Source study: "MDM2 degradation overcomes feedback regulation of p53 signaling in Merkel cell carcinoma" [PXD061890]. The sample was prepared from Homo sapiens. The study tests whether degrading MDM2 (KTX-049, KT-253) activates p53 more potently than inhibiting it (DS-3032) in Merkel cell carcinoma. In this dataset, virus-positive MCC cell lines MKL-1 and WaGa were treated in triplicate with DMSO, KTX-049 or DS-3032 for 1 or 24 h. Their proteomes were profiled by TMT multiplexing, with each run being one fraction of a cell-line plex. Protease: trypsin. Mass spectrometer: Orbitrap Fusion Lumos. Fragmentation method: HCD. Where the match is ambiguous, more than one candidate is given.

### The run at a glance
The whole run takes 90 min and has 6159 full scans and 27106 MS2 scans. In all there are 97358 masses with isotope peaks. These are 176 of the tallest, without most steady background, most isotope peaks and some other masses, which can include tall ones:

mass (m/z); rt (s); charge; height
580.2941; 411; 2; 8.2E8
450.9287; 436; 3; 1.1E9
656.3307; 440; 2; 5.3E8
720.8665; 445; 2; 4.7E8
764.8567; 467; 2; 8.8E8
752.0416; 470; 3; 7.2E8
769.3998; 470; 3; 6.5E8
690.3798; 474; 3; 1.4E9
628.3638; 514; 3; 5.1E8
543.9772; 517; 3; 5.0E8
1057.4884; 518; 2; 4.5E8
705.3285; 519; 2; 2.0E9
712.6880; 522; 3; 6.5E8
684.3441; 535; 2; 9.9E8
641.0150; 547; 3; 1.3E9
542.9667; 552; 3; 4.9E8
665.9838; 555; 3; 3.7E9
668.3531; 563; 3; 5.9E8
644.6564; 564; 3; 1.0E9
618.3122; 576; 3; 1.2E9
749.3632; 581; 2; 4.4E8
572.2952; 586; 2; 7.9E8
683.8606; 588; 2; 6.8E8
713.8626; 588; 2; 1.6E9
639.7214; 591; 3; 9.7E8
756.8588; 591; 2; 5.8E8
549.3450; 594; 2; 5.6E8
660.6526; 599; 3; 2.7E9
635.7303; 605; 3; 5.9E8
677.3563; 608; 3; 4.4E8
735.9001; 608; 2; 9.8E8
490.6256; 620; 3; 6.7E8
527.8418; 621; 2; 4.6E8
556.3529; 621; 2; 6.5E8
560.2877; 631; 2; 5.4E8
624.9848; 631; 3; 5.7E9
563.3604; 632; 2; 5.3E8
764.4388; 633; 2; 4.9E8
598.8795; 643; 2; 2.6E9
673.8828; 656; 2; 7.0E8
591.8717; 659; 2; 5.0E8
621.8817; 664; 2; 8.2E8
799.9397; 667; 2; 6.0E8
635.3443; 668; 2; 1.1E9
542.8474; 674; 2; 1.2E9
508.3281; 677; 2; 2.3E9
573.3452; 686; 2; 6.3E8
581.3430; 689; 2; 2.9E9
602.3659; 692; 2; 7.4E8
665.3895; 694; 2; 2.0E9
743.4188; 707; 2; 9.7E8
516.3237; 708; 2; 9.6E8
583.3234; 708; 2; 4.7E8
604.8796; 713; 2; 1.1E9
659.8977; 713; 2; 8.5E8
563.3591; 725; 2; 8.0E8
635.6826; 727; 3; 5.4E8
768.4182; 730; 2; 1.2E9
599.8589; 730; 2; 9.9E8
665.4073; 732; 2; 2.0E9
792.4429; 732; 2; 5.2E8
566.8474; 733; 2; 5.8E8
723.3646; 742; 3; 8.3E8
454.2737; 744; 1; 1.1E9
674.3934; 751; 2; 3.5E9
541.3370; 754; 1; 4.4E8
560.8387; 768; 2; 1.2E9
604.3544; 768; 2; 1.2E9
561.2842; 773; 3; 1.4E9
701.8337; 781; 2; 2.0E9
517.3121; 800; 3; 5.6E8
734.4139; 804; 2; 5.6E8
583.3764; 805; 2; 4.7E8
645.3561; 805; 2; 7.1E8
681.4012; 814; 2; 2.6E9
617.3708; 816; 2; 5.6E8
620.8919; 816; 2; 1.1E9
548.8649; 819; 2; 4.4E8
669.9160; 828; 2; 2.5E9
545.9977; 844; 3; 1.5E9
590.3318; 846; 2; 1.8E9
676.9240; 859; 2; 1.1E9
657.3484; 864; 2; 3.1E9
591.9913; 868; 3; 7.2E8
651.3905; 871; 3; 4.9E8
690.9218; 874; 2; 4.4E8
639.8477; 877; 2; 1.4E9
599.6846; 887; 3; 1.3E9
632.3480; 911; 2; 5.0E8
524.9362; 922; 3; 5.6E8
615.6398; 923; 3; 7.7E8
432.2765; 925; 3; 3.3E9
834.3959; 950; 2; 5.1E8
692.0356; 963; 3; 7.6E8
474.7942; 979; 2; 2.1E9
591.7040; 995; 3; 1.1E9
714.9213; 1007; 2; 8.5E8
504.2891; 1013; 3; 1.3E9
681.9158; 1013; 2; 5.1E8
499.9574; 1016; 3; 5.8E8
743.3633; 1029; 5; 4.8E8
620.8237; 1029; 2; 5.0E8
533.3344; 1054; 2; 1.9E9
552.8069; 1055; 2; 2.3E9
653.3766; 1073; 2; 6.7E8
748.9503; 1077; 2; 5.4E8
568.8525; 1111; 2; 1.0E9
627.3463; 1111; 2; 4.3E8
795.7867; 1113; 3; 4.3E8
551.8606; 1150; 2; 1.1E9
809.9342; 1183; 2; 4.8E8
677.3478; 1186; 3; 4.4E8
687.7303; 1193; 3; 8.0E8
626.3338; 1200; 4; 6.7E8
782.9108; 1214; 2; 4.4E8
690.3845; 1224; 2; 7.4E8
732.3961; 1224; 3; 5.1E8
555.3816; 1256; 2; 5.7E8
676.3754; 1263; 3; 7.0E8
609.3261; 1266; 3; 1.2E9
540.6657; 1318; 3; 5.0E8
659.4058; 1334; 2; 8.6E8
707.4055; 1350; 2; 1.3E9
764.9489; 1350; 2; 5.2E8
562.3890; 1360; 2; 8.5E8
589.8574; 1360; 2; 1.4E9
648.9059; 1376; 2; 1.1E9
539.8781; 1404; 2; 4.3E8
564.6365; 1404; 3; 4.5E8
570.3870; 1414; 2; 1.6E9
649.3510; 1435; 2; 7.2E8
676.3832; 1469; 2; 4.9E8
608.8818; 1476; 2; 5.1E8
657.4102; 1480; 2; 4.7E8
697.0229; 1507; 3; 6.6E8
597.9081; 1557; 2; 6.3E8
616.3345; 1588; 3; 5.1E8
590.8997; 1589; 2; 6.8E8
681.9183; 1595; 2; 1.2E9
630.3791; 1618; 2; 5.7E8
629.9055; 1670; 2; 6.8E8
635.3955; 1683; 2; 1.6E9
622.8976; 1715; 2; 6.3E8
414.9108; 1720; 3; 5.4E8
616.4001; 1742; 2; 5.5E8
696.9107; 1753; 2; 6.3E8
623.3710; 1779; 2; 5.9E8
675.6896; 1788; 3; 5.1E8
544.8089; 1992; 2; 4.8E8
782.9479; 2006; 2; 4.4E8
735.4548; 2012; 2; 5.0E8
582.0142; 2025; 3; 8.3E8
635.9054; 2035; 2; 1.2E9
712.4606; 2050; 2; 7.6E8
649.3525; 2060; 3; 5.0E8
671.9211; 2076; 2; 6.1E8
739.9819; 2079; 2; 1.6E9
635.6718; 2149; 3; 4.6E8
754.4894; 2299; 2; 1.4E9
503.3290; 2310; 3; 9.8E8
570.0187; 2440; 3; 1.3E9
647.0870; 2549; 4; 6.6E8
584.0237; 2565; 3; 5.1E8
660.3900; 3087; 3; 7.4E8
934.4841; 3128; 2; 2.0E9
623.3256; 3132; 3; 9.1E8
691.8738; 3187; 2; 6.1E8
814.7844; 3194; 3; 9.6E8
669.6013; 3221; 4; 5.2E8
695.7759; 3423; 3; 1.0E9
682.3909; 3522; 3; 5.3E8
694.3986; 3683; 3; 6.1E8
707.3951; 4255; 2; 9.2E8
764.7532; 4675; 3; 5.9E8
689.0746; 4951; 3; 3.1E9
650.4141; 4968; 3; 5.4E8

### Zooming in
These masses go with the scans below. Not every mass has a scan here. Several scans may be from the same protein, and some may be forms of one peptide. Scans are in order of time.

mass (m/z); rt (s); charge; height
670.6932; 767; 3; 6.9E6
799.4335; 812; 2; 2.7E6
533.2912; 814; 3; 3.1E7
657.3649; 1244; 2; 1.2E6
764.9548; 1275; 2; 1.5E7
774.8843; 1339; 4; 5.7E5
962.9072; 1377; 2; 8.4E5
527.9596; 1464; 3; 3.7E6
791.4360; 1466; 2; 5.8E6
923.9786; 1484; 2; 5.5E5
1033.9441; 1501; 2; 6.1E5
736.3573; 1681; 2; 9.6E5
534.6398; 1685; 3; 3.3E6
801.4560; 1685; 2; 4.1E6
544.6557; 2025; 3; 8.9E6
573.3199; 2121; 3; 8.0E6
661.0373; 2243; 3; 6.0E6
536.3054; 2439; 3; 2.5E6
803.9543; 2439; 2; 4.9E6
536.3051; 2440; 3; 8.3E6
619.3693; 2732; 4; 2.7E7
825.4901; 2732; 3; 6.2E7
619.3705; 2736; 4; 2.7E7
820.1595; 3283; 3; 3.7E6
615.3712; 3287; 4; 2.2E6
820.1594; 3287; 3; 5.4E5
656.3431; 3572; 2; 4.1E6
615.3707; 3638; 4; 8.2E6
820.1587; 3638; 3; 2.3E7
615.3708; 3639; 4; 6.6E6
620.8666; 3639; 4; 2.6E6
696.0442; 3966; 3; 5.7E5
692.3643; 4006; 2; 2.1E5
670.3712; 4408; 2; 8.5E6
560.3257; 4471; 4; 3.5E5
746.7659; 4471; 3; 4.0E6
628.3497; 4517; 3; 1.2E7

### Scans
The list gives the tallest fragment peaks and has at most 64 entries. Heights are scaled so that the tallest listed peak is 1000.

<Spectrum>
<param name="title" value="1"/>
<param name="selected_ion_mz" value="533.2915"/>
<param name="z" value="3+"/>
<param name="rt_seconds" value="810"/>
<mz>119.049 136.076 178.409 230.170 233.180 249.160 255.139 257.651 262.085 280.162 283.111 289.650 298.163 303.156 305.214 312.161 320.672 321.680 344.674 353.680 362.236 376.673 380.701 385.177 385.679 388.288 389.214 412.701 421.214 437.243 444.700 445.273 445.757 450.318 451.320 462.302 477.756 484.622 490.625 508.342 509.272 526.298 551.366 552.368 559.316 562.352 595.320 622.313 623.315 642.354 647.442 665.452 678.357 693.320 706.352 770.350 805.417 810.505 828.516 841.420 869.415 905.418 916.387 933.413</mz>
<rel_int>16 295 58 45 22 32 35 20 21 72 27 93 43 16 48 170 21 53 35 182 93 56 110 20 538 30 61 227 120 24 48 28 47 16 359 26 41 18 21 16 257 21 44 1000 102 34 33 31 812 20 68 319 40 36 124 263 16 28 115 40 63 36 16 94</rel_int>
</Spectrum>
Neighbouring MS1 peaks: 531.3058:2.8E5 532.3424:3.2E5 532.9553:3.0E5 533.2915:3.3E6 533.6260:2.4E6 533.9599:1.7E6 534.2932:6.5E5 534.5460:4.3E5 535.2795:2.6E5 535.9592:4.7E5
Potential peptides:
1. [TMTpro]-GM[Oxidation]NM[Oxidation]YLTK[TMTpro]	0.99
Source protein: Puromycin-sensitive aminopeptidase (NPEPPS, P55786) (or a close relative)
Interpreted peaks:
552.368	y2
623.315	b3
451.320	y1
665.452	y3
136.076	imm. Y
770.350	b4
509.272	b2
706.352	b4-CH4SO
828.516	y4
559.316	b3-CH4SO
933.413	b5
362.236	b1
647.442	y3-H2O
869.415	b5-CH4SO
305.214	tag ion
905.418	a5
595.320	a3
810.505	y4-H2O
445.273	b2-CH4SO
262.085	internal-M[Oxidation]N
916.387	b5-NH3

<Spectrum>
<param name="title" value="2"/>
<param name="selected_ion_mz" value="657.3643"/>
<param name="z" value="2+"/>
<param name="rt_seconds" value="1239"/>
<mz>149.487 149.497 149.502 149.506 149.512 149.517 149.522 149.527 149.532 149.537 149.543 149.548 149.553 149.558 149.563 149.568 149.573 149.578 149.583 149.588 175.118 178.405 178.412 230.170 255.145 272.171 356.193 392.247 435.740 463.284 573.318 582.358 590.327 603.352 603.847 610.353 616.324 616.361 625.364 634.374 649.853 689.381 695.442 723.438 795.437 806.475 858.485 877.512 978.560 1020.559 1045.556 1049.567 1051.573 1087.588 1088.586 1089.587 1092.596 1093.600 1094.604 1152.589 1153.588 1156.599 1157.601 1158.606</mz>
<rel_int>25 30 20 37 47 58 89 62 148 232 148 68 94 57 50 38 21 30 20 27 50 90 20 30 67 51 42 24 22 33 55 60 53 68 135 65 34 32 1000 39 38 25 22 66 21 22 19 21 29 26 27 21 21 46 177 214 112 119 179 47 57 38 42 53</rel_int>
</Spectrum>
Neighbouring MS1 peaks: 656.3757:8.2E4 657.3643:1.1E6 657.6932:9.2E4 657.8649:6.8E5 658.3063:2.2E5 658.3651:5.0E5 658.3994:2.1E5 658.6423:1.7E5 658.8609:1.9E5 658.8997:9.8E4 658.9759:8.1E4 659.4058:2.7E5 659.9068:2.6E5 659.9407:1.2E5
Potential peptides:
1. [TMTpro]-SAFLM[Oxidation]ATPR	0.85
2. another sequence or form	0.15
Source protein: 116 kDa U5 small nuclear ribonucleoprotein component (EFTUD2, Q15029)
Interpreted peaks:
625.364	precursor-CH4SO++
255.145	y2-NH3
723.438	b4
610.353	b3
582.358	a3
272.171	y2
175.118	y1
356.193	y3-NH3
463.284	b2
978.560	b7-CH4SO
392.247	b1
695.442	a4
806.475	b5-CH4SO
877.512	b6-CH4SO
858.485	y8-CH4SO

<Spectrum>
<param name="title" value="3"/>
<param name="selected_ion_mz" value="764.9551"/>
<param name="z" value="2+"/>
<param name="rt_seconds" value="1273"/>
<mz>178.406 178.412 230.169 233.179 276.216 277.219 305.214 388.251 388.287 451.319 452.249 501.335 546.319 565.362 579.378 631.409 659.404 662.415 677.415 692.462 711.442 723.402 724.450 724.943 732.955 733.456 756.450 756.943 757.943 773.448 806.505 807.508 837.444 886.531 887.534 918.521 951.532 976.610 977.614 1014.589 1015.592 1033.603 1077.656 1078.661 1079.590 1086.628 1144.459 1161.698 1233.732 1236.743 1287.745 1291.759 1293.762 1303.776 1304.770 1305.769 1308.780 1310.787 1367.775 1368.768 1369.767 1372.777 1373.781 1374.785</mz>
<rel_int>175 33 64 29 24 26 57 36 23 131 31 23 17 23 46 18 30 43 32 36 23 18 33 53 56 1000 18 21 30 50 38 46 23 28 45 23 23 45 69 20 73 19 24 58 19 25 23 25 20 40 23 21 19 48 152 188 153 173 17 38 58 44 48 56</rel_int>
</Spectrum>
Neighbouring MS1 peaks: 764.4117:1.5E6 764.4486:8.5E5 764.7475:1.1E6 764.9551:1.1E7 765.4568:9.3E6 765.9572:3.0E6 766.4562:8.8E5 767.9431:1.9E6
Potential peptides:
1. [TMTpro]-M[Oxidation]TGLNLQK[TMTpro]	0.90
Source protein: Small ribosomal subunit protein mS22 (MRPS22, P82650)
Interpreted peaks:
451.319	y1
305.214	tag ion
732.955	precursor-CH4SO++
773.448	b5-CH4SO
579.378	y2
976.610	y6
806.505	y4
692.462	y3
452.249	b1
659.404	b4-CH4SO
886.531	b6-CH4SO
1077.656	y7
837.444	b5
1014.589	b7-CH4SO
723.402	b4
546.319	b3-CH4SO

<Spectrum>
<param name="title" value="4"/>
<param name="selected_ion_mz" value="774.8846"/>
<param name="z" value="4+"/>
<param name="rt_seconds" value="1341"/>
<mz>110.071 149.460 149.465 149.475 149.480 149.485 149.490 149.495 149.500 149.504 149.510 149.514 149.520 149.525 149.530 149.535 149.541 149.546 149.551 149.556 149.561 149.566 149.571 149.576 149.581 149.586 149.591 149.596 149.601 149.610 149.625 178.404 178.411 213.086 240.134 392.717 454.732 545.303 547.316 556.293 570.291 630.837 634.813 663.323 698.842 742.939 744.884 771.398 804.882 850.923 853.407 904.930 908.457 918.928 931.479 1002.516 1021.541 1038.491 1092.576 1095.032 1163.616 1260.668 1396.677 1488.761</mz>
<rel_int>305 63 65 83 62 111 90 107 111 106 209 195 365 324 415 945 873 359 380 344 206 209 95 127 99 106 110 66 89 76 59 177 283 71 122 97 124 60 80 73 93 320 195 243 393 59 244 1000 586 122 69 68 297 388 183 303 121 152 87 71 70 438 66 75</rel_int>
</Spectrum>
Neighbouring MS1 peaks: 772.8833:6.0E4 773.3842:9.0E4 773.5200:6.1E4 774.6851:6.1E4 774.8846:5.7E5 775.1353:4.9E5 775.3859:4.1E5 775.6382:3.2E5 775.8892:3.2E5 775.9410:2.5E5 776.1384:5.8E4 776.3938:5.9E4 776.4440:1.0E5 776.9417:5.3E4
Potential peptides:
1. [TMTpro]-GQGPSAEAHEGAPDPMPAALHPEEVAAR	0.99
Source protein: Ribonucleoprotein PTB-binding 2 (RAVER2, Q9HCJ3)
Interpreted peaks:
771.398	y7
804.882	b14++
1260.668	y12
698.842	b12++
918.928	b16++
630.837	y12++
110.071	imm. H
1002.516	b8
908.457	y8
744.884	y14++
663.323	b11++
634.813	b10++
931.479	b7
1038.491	b19++
454.732	y8++
850.923	y16++
240.134	internal-PAA
1021.541	y9
570.291	b9++
1092.576	y10
547.316	b3
1488.761	y14
213.086	internal-PD
1095.032	b20++
1163.616	y11
853.407	b15++
1396.677	b12
545.303	y5

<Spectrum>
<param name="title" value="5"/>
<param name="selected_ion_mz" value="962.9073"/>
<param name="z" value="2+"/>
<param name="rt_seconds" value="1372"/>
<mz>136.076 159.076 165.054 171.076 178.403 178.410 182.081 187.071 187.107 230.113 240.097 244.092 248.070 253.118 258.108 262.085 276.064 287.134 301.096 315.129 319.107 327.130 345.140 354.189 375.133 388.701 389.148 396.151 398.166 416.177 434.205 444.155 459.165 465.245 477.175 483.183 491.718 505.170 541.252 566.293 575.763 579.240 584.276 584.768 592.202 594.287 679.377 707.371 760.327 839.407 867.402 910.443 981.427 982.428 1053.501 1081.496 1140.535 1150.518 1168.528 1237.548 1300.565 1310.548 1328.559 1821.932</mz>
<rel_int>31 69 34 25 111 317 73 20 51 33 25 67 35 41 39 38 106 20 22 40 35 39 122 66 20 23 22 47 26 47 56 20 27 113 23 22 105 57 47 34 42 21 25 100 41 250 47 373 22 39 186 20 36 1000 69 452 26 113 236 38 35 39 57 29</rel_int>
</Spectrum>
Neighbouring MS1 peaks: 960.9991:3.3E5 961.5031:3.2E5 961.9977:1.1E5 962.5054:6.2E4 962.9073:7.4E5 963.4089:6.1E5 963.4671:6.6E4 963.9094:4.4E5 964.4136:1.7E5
Potential peptides:
1. [TMTpro]-C[Carbamidomethyl]ELC[Carbamidomethyl]DVSC[Carbamidomethyl]TGADAY	0.99
Source protein: Zinc finger RNA-binding protein (ZFR, Q96KR1)
Interpreted peaks:
982.428	b5
1081.496	b6
707.371	b3
594.287	b2
1168.528	b7
867.402	b4
345.140	internal-TGAD
1150.518	b7-H2O
465.245	b1
276.064	internal-C[Carbamidomethyl]D
182.081	y1
159.076	internal-TG
1053.501	a6
244.092	internal-GAD
1328.559	b8
187.107	internal-VS
679.377	a3
253.118	y2
315.129	internal-GADA
839.407	a4
258.108	internal-ADA
1310.548	b8-H2O
262.085	internal-C[Carbamidomethyl]T
319.107	internal-C[Carbamidomethyl]TG
248.070	internal-SC[Carbamidomethyl]
1300.565	a8
566.293	a2
230.113	internal-TGA
136.076	imm. Y
1140.535	a7
389.148	internal-LC[Carbamidomethyl]D
301.096	internal-C[Carbamidomethyl]TG-H2O
579.240	y6-H2O
187.071	internal-AD
375.133	internal-C[Carbamidomethyl]DV

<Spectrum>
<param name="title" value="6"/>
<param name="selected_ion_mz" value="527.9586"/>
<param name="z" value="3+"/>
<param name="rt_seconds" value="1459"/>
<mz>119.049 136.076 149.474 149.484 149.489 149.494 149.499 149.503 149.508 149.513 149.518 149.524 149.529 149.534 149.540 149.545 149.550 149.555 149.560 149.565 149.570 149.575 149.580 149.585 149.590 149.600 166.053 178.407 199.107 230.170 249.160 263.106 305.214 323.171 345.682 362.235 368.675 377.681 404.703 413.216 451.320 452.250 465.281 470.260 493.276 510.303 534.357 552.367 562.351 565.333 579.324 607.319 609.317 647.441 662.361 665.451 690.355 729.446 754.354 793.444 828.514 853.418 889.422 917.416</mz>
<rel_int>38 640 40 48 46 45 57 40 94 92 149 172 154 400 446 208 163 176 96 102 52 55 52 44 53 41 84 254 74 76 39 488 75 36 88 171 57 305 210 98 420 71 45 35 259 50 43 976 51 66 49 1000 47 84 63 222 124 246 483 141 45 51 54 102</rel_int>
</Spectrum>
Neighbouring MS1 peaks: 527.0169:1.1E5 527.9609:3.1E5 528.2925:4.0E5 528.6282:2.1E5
Relative to scan 1, the neutral mass is about 16.00 Da lighter. Shared peaks include that scan's b1, y1, y2, y3 and y4. Shifted by that mass: that scan's b2 to 493.276, b3 to 607.319, b4 to 754.354, b5 to 917.416.
Potential peptides:
1. [TMTpro]-GMNM[Oxidation]YLTK[TMTpro]	0.99
Source protein: Puromycin-sensitive aminopeptidase (NPEPPS, P55786) (or a close relative)
Interpreted peaks:
607.319	b3
552.367	y2
136.076	imm. Y
754.354	b4
451.320	y1
493.276	b2
665.451	y3
362.235	b1
690.355	b4-CH4SO
917.416	b5
647.441	y3-H2O
305.214	tag ion
889.422	a5
853.418	b5-CH4SO
579.324	a3
465.281	a2
828.514	y4
534.357	y2-H2O

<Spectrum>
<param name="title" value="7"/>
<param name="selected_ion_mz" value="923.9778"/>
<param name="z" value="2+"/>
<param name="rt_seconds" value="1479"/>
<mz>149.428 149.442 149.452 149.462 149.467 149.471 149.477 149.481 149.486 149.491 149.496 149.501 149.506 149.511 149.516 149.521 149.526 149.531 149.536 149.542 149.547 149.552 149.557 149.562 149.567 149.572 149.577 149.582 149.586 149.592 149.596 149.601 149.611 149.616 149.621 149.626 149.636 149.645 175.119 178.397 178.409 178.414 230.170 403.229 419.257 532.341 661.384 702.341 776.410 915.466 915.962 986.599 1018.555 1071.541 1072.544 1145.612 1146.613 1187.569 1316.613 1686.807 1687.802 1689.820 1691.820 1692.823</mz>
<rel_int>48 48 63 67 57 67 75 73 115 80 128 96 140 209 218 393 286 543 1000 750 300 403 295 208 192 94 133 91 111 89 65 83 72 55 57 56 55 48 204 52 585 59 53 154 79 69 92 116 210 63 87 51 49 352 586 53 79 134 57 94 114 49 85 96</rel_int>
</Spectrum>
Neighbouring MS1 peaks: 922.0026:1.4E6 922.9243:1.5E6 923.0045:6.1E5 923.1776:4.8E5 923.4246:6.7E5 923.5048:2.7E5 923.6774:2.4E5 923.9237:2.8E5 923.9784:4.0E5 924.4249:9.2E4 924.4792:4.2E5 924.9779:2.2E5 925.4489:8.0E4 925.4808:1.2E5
Potential peptides:
1. [TMTpro]-NLEN[Deamidated]GALQPSDLDR	0.75
2. another sequence or form	0.25
Source protein: Serine/threonine-protein kinase 24 (STK24, Q9Y6E0), if the peptide is right
Interpreted peaks:
1071.541	y10
776.410	b4
175.119	y1
403.229	y3
702.341	y6
661.384	b3
915.962	precursor-NH3++ isotope
419.257	b1
532.341	b2
915.466	precursor-NH3++
1145.612	b8

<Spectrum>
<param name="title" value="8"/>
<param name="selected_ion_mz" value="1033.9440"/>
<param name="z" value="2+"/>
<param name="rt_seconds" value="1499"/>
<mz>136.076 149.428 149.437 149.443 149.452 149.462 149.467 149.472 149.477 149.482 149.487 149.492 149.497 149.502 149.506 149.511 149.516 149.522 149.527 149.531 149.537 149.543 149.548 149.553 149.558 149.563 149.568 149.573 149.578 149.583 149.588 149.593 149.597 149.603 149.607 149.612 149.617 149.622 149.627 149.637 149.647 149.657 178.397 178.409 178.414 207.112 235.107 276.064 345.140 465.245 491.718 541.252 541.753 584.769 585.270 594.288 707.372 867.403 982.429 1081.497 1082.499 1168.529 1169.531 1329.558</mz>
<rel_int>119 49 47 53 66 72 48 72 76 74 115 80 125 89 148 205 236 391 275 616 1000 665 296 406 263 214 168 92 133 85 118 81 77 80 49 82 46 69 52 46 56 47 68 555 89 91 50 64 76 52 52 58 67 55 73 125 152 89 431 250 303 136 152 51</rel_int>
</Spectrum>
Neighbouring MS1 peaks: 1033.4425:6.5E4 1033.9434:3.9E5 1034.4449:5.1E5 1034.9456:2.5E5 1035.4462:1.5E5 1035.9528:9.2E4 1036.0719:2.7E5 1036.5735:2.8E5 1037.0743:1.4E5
Compared with scan 5, the neutral mass is about 142.07 Da heavier. Recurring here: that scan's b1, b2, b3, b4, b5, b6 and b7.
Potential peptides:
1. [TMTpro]-C[Carbamidomethyl]ELC[Carbamidomethyl]DVSC[Carbamidomethyl]TGADAYAA	0.90
Source protein: Zinc finger RNA-binding protein (ZFR, Q96KR1)
Interpreted peaks:
982.429	b5
1082.499	b6 isotope
1081.497	b6
1169.531	b7 isotope
707.372	b3
1168.529	b7
594.288	b2
136.076	imm. Y
867.403	b4
465.245	b1

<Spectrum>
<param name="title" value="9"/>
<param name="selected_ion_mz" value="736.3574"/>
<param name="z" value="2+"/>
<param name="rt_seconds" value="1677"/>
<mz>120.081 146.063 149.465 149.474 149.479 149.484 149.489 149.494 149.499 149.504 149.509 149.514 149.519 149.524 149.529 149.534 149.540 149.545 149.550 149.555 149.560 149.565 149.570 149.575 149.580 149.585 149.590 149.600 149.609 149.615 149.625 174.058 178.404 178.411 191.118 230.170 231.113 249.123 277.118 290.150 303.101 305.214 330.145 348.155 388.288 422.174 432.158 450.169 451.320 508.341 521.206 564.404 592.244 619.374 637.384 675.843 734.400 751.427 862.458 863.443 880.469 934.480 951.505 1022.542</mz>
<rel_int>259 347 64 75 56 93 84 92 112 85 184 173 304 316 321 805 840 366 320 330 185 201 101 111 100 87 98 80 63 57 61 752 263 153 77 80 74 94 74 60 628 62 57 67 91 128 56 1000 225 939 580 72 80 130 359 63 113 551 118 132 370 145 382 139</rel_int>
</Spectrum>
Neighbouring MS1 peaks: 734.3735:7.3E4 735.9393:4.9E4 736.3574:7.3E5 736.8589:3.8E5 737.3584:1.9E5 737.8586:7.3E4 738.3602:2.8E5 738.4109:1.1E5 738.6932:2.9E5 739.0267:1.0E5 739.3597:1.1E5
Potential peptides:
1. [Acetyl]-MEFAAENEGK[TMTpro]	0.99
Source protein: Box C/D snoRNA protein 1 (ZNHIT6, Q9NWK9)
Interpreted peaks:
450.169	b3
508.341	y2
174.058	b1
303.101	b2
521.206	b4
751.427	y4
951.505	y6
880.469	y5
637.384	y3
146.063	a1
120.081	imm. F
451.320	y1
934.480	y6-NH3
1022.542	y7
863.443	y5-NH3
619.374	y3-H2O
422.174	a3
862.458	y5-H2O
734.400	y4-NH3
249.123	internal-EF-CO
592.244	b5
277.118	internal-EF
348.155	internal-EFA
305.214	tag ion
290.150	internal-FAA
330.145	internal-EFA-H2O
432.158	b3-H2O

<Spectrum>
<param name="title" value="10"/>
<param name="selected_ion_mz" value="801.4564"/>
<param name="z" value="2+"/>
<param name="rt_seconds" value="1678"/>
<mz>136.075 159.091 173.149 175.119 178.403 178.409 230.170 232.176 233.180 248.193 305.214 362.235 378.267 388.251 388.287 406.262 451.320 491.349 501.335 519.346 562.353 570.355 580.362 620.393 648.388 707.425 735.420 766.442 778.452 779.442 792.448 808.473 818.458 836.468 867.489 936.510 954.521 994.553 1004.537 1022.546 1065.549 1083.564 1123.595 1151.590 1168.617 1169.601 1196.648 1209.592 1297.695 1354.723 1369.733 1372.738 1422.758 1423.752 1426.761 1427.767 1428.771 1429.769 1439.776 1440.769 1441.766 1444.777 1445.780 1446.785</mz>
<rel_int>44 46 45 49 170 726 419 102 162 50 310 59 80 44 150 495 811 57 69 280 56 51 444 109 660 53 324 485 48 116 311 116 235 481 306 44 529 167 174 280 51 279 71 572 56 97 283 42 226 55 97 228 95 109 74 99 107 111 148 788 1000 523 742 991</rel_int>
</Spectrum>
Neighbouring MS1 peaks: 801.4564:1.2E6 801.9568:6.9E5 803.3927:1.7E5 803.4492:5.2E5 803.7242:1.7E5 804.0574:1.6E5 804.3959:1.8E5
Potential peptides:
1. [TMTpro]-TLESTWEK[TMTpro]	0.99
Source protein: Transcription elongation regulator 1 (TCERG1, O14776)
Interpreted peaks:
451.320	y1
648.388	b3
1151.590	b7
954.521	y5
406.262	b1
766.442	y3
836.468	b5
580.362	y2
735.420	b4
792.448	precursor-H2O++
305.214	tag ion
867.489	y4
1196.648	y7
1022.546	b6
519.346	b2
1083.564	y6
818.458	b5-H2O
1004.537	b6-H2O
994.553	a6
808.473	a5
620.393	a3
378.267	a1
1123.595	a7
501.335	b2-H2O
491.349	a2
562.353	y2-H2O
707.425	a4
1065.549	y6-H2O
159.091	imm. W
936.510	y5-H2O

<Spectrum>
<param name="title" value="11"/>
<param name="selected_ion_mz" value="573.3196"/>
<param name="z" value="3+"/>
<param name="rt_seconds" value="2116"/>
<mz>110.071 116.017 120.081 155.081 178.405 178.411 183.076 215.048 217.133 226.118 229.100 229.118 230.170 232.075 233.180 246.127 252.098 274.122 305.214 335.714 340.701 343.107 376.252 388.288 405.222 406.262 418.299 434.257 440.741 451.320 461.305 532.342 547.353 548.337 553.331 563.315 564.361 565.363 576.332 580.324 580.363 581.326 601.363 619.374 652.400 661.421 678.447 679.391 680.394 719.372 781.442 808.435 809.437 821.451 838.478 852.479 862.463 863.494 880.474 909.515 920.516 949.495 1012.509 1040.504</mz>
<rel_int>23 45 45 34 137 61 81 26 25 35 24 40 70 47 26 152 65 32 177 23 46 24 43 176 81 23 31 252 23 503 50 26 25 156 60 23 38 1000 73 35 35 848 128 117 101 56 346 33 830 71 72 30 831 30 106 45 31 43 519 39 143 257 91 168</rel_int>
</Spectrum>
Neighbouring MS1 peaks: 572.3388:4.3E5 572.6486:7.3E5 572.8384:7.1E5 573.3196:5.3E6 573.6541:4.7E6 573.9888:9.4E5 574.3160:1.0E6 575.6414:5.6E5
Potential peptides:
1. [TMTpro]-EFVEAC[Carbamidomethyl]LNK[TMTpro]	0.99
Source protein: Serine/threonine-protein kinase 24 (STK24, Q9Y6E0) (or a close relative)
Interpreted peaks:
565.363	y2
581.326	b2
809.437	b4
680.394	b3
880.474	b5
451.320	y1
678.447	y3
434.257	b1
305.214	tag ion
1040.504	b6
548.337	y2-NH3
246.127	internal-C[Carbamidomethyl]L-CO
838.478	y4
652.400	a3
1012.509	a6
781.442	a4
553.331	a2
661.421	y3-NH3
232.075	internal-AC[Carbamidomethyl]
120.081	imm. F
852.479	a5
229.118	internal-VE
909.515	y5
274.122	internal-C[Carbamidomethyl]L
862.463	b5-H2O
821.451	y4-NH3
547.353	y2-H2O
406.262	a1
563.315	b2-H2O

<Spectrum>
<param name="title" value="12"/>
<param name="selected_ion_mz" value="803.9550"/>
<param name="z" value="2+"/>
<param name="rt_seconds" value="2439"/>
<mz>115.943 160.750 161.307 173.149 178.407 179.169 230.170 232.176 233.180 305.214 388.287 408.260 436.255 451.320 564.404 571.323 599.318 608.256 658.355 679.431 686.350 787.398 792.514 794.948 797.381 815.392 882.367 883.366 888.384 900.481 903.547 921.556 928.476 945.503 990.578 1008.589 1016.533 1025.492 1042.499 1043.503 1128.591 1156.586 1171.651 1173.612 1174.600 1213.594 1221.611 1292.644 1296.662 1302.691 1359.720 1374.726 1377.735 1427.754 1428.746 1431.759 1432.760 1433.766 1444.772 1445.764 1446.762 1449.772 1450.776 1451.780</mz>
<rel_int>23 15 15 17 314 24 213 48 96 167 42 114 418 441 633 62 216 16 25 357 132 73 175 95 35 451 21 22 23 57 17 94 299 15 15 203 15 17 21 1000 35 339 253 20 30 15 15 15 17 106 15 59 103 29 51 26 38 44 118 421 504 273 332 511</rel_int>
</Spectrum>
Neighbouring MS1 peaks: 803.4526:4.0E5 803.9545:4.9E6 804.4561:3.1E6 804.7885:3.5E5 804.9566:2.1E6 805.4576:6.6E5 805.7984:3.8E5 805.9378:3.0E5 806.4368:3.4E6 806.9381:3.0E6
Potential peptides:
1. [TMTpro]-MYSEIDIK[TMTpro]	0.99
Source protein: 116 kDa U5 small nuclear ribonucleoprotein component (EFTUD2, Q15029)
Interpreted peaks:
1043.503	b6
564.404	y2
815.392	b4
451.320	y1
436.255	b1
679.431	y3
1156.586	b7
928.476	b5
1171.651	y7
599.318	b2
1008.589	y6
792.514	y4
305.214	tag ion
686.350	b3
408.260	a1
794.948	precursor-H2O++
921.556	y5
787.398	a4
571.323	a2
900.481	a5
797.381	b4-H2O
1128.591	a7
658.355	a3
1025.492	b6-H2O
903.547	y5-H2O
990.578	y6-H2O

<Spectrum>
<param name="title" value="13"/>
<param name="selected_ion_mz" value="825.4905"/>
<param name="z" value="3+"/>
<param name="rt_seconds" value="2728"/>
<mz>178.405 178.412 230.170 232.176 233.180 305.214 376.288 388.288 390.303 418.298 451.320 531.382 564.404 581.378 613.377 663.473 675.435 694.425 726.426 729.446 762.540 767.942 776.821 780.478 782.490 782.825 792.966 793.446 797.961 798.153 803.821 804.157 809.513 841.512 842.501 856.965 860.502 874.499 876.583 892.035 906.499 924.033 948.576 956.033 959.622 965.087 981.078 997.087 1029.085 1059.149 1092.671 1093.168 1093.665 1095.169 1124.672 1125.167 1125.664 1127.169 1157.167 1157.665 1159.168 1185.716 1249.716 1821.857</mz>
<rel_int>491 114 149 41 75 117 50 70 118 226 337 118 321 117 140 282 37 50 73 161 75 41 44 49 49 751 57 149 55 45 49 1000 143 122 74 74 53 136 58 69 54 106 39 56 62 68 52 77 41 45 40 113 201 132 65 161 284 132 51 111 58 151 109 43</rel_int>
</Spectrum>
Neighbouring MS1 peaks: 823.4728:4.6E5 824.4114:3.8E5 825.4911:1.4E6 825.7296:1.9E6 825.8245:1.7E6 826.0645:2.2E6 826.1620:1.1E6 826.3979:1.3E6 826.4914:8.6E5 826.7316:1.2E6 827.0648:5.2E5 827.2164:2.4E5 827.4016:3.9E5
Potential peptides:
1. [TMTpro]-ILM[Oxidation]DK[TMTpro]PEM[Oxidation]NVVLK[TMTpro]	0.99
Source protein: Puromycin-sensitive aminopeptidase (NPEPPS, P55786)
Interpreted peaks:
804.157	precursor-CH4SO+++
451.320	y1
564.404	y2
663.473	y3
418.298	b1
729.446	b4-CH4SO
1185.716	y8-CH4SO
793.446	b4
809.513	y9-CH4SO++
613.377	b5++
841.512	y9++
531.382	b2
390.303	a1
305.214	tag ion
1249.716	y8
997.087	y12-CH4SO++
762.540	y4
856.965	b9++
726.426	b7++
959.622	y6-CH4SO
876.583	y5
956.033	b11++
906.499	b10++
1029.085	y12++

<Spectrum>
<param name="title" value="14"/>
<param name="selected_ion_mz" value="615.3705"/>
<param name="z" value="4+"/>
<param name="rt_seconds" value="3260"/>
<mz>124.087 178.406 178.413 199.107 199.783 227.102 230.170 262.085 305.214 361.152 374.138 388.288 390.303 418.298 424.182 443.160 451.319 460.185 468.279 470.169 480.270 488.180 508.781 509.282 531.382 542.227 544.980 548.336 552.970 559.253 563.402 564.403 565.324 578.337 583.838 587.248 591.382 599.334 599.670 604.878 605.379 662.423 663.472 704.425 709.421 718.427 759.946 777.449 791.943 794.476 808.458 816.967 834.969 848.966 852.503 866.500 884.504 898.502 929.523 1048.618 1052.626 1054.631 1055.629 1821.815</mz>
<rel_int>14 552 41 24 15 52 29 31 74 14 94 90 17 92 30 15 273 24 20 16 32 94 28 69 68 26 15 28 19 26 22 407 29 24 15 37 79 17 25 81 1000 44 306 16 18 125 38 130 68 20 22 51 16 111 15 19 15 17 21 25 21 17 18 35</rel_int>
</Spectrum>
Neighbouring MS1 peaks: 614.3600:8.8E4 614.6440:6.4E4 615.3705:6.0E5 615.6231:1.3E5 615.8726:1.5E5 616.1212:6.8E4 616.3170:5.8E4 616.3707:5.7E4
Against scan 13, this peptide measures about 16.00 Da lighter. Recurring here: scan 13's b1, b2, y1, y2 and y3. Shifted by that mass, divided by the ion's charge: scan 13's b4 to 777.449, b5++ to 605.379, b7++ to 718.427, b9++ to 848.966, b10++ to 898.502.
Potential peptides:
1. [TMTpro]-ILMDK[TMTpro]PEM[Oxidation]NVVLK[TMTpro]	0.99
Source protein: Puromycin-sensitive aminopeptidase (NPEPPS, P55786)
Interpreted peaks:
605.379	b5++
564.403	y2
663.472	y3
451.319	y1
777.449	b4
718.427	b7++
848.966	b9++
488.180	internal-PEM[Oxidation]N
374.138	internal-PEM[Oxidation]
418.298	b1
305.214	tag ion
791.943	b8++
531.382	b2
227.102	internal-PE
662.423	b3
587.248	internal-PEM[Oxidation]NV
262.085	internal-M[Oxidation]N
548.336	internal-DK[TMTpro]
199.107	internal-PE-CO
709.421	b7-H2O++
898.502	b10++
390.303	a1
361.152	internal-M[Oxidation]NV

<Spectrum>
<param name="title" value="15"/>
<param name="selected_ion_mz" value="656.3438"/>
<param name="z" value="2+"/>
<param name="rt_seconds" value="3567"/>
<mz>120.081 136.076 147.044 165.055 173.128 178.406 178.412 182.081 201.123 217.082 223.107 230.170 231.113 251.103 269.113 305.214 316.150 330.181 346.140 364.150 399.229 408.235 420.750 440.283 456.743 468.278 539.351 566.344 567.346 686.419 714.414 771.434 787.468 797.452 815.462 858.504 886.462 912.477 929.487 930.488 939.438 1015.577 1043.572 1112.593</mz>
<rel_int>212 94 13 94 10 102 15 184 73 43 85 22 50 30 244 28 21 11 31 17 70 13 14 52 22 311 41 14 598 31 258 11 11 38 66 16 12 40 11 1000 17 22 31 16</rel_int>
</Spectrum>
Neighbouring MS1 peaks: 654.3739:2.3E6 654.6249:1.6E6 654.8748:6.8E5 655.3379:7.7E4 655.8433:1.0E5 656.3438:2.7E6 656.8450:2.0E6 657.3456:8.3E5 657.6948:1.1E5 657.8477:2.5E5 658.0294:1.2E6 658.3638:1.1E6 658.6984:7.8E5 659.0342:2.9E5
Potential peptides:
1. [TMTpro]-YVFTDISY	0.99
Source protein: Small ribosomal subunit protein mS22 (MRPS22, P82650)
Interpreted peaks:
930.488	b5
567.346	b2
468.278	b1
714.414	b3
269.113	y2
120.081	imm. F
182.081	y1
136.076	imm. Y
201.123	internal-IS
815.462	b4
440.283	a1
217.082	internal-TD
539.351	a2
912.477	b5-H2O
797.452	b4-H2O
1043.572	b6
346.140	internal-FTD-H2O
686.419	a3
251.103	y2-H2O
305.214	tag ion
1015.577	a6
316.150	internal-DIS
364.150	internal-FTD
1112.593	b7-H2O
787.468	a4
173.128	internal-IS-CO

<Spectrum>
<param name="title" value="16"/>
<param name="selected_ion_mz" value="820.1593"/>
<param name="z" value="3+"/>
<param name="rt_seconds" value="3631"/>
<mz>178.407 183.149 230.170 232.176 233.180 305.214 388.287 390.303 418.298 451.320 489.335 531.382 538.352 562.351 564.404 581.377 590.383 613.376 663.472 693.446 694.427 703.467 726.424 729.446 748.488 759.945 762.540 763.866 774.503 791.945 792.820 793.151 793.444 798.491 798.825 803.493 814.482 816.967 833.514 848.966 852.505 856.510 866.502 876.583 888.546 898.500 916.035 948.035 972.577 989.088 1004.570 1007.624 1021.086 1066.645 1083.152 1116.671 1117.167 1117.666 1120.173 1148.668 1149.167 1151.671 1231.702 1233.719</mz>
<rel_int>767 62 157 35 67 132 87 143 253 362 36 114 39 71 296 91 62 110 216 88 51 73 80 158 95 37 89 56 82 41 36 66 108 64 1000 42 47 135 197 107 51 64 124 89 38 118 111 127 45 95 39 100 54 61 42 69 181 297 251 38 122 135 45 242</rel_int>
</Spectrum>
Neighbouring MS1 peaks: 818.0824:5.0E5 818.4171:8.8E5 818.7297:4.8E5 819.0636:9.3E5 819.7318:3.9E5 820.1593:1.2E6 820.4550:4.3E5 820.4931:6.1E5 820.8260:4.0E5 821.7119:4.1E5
The same neutral mass as scan 14, at another charge, but 6 min later. A modification may sit on another residue here, which would move the fragments between the two sites. Recurring here: that scan's b1, b2, b8++, b9++, b10++, y1, y2 and y3.
Potential peptides:
1. [TMTpro]-ILM[Oxidation]DK[TMTpro]PEMNVVLK[TMTpro]	0.99
Source protein: Puromycin-sensitive aminopeptidase (NPEPPS, P55786)
Interpreted peaks:
798.825	precursor-CH4SO+++
451.320	y1
564.404	y2
418.298	b1
1233.719	y8
663.472	y3
833.514	y9++
729.446	b4-CH4SO
390.303	a1
305.214	tag ion
948.035	b11++
898.500	b10++
531.382	b2
613.376	b5++
793.444	b4
848.966	b9++
1007.624	y6
989.088	y12-CH4SO++
876.583	y5
762.540	y4
726.424	b7++
1021.086	y12++
814.482	precursor-NH3+++
791.945	b8++
1004.570	b12++

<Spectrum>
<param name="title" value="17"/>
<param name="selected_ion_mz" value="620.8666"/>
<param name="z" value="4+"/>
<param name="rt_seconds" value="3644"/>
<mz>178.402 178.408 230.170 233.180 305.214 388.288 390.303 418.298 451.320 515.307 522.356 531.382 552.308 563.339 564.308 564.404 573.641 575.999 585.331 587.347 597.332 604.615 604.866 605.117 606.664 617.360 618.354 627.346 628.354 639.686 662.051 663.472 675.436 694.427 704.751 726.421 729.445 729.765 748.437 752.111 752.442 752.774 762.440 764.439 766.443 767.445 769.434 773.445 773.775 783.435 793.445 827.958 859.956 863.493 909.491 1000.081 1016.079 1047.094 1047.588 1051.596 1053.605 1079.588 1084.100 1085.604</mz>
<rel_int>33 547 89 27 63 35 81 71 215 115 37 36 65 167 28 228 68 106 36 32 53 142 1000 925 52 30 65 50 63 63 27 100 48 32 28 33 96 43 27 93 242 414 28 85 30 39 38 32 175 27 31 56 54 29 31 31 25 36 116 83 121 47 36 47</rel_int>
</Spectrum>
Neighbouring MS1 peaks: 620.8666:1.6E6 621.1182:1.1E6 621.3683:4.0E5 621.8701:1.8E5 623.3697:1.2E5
Potential peptides: no peptide assigned

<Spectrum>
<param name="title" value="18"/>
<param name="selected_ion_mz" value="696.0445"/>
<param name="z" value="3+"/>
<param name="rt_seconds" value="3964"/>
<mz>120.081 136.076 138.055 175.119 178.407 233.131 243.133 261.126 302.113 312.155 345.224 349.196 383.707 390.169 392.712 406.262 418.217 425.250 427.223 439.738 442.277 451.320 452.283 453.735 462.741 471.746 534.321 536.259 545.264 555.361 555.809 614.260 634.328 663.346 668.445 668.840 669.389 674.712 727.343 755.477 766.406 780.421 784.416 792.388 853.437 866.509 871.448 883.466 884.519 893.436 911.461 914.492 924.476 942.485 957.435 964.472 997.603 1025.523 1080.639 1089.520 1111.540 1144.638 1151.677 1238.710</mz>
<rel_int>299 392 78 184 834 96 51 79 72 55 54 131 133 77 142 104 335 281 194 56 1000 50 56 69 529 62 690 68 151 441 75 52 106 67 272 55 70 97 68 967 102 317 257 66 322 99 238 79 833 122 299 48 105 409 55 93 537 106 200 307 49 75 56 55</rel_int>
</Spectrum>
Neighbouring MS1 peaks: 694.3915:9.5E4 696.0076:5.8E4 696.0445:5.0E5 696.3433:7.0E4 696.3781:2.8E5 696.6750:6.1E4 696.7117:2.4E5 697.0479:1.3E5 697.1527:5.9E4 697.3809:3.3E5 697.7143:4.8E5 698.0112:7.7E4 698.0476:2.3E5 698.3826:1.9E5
Potential peptides:
1. [TMTpro]-TQYSSAM[Oxidation]LESLLPGIR	0.99
Source protein: Puromycin-sensitive aminopeptidase (NPEPPS, P55786)
Interpreted peaks:
442.277	y4
755.477	y7
884.519	y8
534.321	b2
997.603	y9
555.361	y5
942.485	b6
136.076	imm. Y
853.437	b5-H2O
1089.520	b7
425.250	y4-NH3
668.445	y6
784.416	b4
871.448	b5
1080.639	y10-CH4SO
175.119	y1
1025.523	b7-CH4SO
924.476	b6-H2O
406.262	b1
766.406	b4-H2O
866.509	y8-H2O
674.712	precursor-CH4SO+++
233.131	internal-M[Oxidation]L-CO
261.126	internal-M[Oxidation]L
390.169	internal-M[Oxidation]LE
1144.638	y10
669.389	a3
1151.677	y11-CH4SO
1238.710	y12-CH4SO
345.224	y3
243.133	internal-LE
914.492	a6

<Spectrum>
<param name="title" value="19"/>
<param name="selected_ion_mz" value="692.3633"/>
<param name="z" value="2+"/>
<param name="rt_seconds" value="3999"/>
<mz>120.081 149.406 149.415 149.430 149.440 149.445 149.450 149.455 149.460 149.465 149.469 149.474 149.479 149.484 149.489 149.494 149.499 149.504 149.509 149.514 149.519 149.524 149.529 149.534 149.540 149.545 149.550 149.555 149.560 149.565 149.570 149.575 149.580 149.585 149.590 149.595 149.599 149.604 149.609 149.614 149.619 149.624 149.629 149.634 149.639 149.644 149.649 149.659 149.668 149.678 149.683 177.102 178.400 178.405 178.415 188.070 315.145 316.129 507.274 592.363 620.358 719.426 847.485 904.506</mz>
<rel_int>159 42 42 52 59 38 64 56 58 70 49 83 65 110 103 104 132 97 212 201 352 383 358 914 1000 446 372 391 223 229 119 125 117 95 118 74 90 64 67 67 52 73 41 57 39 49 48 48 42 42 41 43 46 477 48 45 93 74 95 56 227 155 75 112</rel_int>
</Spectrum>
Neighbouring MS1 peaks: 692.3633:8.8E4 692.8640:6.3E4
Potential peptides:
1. [TMTpro]-DSIVQGFQW	0.55
2. another sequence or form	0.45
Source protein: 116 kDa U5 small nuclear ribonucleoprotein component (EFTUD2, Q15029), if the peptide is right
Interpreted peaks:
620.358	b3
120.081	imm. F
719.426	b4
904.506	b6
507.274	b2
315.145	y2-H2O
847.485	b5
316.129	y2-NH3
592.363	a3

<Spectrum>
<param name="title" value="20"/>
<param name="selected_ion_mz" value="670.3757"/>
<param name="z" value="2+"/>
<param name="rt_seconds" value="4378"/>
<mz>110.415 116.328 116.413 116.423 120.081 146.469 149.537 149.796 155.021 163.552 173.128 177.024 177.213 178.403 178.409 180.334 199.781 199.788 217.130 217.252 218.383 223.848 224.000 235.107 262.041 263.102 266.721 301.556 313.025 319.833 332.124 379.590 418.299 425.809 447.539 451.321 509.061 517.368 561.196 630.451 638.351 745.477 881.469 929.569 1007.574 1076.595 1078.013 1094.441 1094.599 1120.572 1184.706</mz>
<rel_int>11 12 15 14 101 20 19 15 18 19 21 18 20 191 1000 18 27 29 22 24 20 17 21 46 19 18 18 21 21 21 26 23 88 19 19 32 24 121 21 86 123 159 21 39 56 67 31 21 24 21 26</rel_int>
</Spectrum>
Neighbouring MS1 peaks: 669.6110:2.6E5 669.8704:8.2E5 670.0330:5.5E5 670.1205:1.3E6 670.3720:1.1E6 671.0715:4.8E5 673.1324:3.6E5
Potential peptides:
1. [TMTpro]-IVIDFDSIN	0.98
Source protein: Deoxycytidylate deaminase (DCTD, P32321)
Interpreted peaks:
745.477	b4
517.368	b2
120.081	imm. F
418.299	b1
630.451	b3
1076.595	b7-H2O
1007.574	b6
1094.599	b7

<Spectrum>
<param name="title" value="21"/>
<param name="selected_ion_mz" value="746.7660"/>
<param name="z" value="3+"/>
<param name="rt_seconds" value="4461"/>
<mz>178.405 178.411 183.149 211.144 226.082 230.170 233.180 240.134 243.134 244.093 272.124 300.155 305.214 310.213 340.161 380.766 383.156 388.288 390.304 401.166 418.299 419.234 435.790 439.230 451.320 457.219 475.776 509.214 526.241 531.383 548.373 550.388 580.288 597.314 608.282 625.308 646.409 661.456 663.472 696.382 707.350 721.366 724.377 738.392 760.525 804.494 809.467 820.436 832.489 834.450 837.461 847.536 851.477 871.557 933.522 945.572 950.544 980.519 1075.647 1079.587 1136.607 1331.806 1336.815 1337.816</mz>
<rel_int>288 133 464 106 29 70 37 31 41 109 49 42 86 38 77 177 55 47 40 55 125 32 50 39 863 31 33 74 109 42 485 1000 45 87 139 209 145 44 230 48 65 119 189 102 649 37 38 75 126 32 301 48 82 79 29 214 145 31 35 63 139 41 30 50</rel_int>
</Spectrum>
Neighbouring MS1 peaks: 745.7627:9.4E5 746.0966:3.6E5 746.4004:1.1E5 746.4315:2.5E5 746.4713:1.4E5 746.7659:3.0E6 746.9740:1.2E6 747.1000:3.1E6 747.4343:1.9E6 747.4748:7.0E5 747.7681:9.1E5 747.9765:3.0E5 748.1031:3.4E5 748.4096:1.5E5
Potential peptides:
1. VPAGNWVLIEGVDQPIVK[TMTpro]	0.99
Source protein: 116 kDa U5 small nuclear ribonucleoprotein component (EFTUD2, Q15029)
Interpreted peaks:
550.388	y2
451.320	y1
760.525	y4
183.149	internal-PI-CO
837.461	b8
663.472	y3
625.308	b6
724.377	b7
380.766	y4++
950.544	b9
608.282	b6-NH3
1136.607	b11
526.241	internal-PAGNW
244.093	internal-DQ
211.144	internal-PI
597.314	a6
305.214	tag ion
871.557	y5-NH3
340.161	internal-PAGN
820.436	b8-NH3
707.350	b7-NH3
1079.587	b10
401.166	internal-EGVD
272.124	internal-GVD
696.382	a7
300.155	internal-IEG
243.134	internal-IE
439.230	b5
310.213	internal-PIV
809.467	a8
457.219	internal-GNWV
933.522	b9-NH3

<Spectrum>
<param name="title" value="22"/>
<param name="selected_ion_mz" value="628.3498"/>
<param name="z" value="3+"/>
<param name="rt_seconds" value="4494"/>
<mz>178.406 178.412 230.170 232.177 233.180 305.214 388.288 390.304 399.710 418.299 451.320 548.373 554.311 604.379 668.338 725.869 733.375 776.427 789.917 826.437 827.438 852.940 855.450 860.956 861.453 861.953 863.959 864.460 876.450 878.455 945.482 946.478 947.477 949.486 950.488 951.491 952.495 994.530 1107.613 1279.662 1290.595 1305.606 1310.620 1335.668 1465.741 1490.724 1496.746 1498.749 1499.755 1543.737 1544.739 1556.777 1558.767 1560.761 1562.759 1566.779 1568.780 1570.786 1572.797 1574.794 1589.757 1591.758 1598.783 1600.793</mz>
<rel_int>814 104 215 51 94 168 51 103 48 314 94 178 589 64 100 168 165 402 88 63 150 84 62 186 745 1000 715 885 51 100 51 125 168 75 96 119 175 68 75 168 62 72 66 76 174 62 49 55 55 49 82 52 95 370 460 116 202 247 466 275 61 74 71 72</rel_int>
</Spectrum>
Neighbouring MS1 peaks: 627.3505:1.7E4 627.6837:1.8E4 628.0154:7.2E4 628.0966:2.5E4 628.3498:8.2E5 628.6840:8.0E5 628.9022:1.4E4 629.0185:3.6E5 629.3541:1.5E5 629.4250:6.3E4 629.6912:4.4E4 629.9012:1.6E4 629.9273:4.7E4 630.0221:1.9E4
Potential peptides: unidentified

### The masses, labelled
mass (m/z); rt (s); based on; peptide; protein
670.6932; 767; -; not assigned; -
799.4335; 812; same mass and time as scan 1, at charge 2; [TMTpro]-GM[Oxidation]NM[Oxidation]YLTK[TMTpro]; NPEPPS (or a close relative)
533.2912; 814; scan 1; [TMTpro]-GM[Oxidation]NM[Oxidation]YLTK[TMTpro]; NPEPPS (or a close relative)
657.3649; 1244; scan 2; [TMTpro]-SAFLM[Oxidation]ATPR; EFTUD2
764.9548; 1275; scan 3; [TMTpro]-M[Oxidation]TGLNLQK[TMTpro]; MRPS22
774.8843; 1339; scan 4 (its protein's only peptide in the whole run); [TMTpro]-GQGPSAEAHEGAPDPMPAALHPEEVAAR; RAVER2 (rests on one peptide)
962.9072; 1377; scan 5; [TMTpro]-C[Carbamidomethyl]ELC[Carbamidomethyl]DVSC[Carbamidomethyl]TGADAY; ZFR
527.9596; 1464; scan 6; [TMTpro]-GMNM[Oxidation]YLTK[TMTpro]; NPEPPS (or a close relative)
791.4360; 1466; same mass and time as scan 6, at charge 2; [TMTpro]-GMNM[Oxidation]YLTK[TMTpro]; NPEPPS (or a close relative)
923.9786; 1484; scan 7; [TMTpro]-NLEN[Deamidated]GALQPSDLDR (uncertain); STK24, if the peptide is right
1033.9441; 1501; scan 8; [TMTpro]-C[Carbamidomethyl]ELC[Carbamidomethyl]DVSC[Carbamidomethyl]TGADAYAA; ZFR
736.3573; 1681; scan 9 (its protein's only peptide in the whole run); [Acetyl]-MEFAAENEGK[TMTpro]; ZNHIT6 (rests on one peptide)
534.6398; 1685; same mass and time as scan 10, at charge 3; [TMTpro]-TLESTWEK[TMTpro]; TCERG1
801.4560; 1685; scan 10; [TMTpro]-TLESTWEK[TMTpro]; TCERG1
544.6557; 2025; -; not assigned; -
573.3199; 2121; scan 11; [TMTpro]-EFVEAC[Carbamidomethyl]LNK[TMTpro]; STK24 (or a close relative)
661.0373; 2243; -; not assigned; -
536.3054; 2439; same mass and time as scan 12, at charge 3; [TMTpro]-MYSEIDIK[TMTpro]; EFTUD2
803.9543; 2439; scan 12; [TMTpro]-MYSEIDIK[TMTpro]; EFTUD2
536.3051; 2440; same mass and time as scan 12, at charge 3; [TMTpro]-MYSEIDIK[TMTpro]; EFTUD2
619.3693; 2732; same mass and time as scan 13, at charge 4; [TMTpro]-ILM[Oxidation]DK[TMTpro]PEM[Oxidation]NVVLK[TMTpro]; NPEPPS
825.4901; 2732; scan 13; [TMTpro]-ILM[Oxidation]DK[TMTpro]PEM[Oxidation]NVVLK[TMTpro]; NPEPPS
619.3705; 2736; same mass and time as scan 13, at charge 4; [TMTpro]-ILM[Oxidation]DK[TMTpro]PEM[Oxidation]NVVLK[TMTpro]; NPEPPS
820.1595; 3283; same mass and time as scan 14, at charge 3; [TMTpro]-ILMDK[TMTpro]PEM[Oxidation]NVVLK[TMTpro]; NPEPPS
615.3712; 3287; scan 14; [TMTpro]-ILMDK[TMTpro]PEM[Oxidation]NVVLK[TMTpro]; NPEPPS
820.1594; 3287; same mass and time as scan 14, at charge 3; [TMTpro]-ILMDK[TMTpro]PEM[Oxidation]NVVLK[TMTpro]; NPEPPS
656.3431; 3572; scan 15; [TMTpro]-YVFTDISY; MRPS22
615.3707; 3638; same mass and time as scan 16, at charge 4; [TMTpro]-ILM[Oxidation]DK[TMTpro]PEMNVVLK[TMTpro]; NPEPPS
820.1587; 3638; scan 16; [TMTpro]-ILM[Oxidation]DK[TMTpro]PEMNVVLK[TMTpro]; NPEPPS
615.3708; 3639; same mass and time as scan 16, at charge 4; [TMTpro]-ILM[Oxidation]DK[TMTpro]PEMNVVLK[TMTpro]; NPEPPS
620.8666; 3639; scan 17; not assigned; -
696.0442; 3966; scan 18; [TMTpro]-TQYSSAM[Oxidation]LESLLPGIR; NPEPPS
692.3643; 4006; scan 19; [TMTpro]-DSIVQGFQW (uncertain); EFTUD2, if the peptide is right
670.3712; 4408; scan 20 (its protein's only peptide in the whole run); [TMTpro]-IVIDFDSIN; DCTD (rests on one peptide)
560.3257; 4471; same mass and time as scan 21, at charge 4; VPAGNWVLIEGVDQPIVK[TMTpro]; EFTUD2
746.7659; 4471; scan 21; VPAGNWVLIEGVDQPIVK[TMTpro]; EFTUD2
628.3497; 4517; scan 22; not assigned; -

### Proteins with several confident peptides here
- Scans 1, 6, 13, 14, 16 and 18: 3 peptides of Puromycin-sensitive aminopeptidase (NPEPPS, P55786). These scans cover residues 460-467, 559-571 and 591-606 of its 919 residues. 1 of the peptides could also come from a close relative.
- Scans 2, 12 and 21: 3 peptides of 116 kDa U5 small nuclear ribonucleoprotein component (EFTUD2, Q15029). These scans cover residues 544-561, 647-654 and 818-826 of its 972 residues. Scan 19 may belong here too.
- Scans 3 and 15: 2 peptides of Small ribosomal subunit protein mS22 (MRPS22, P82650). These scans cover residues 82-89 and 156-163 of its 360 residues.
- Scans 5 and 8: 2 peptides of Zinc finger RNA-binding protein (ZFR, Q96KR1). These scans cover residues 384-399 of its 1074 residues.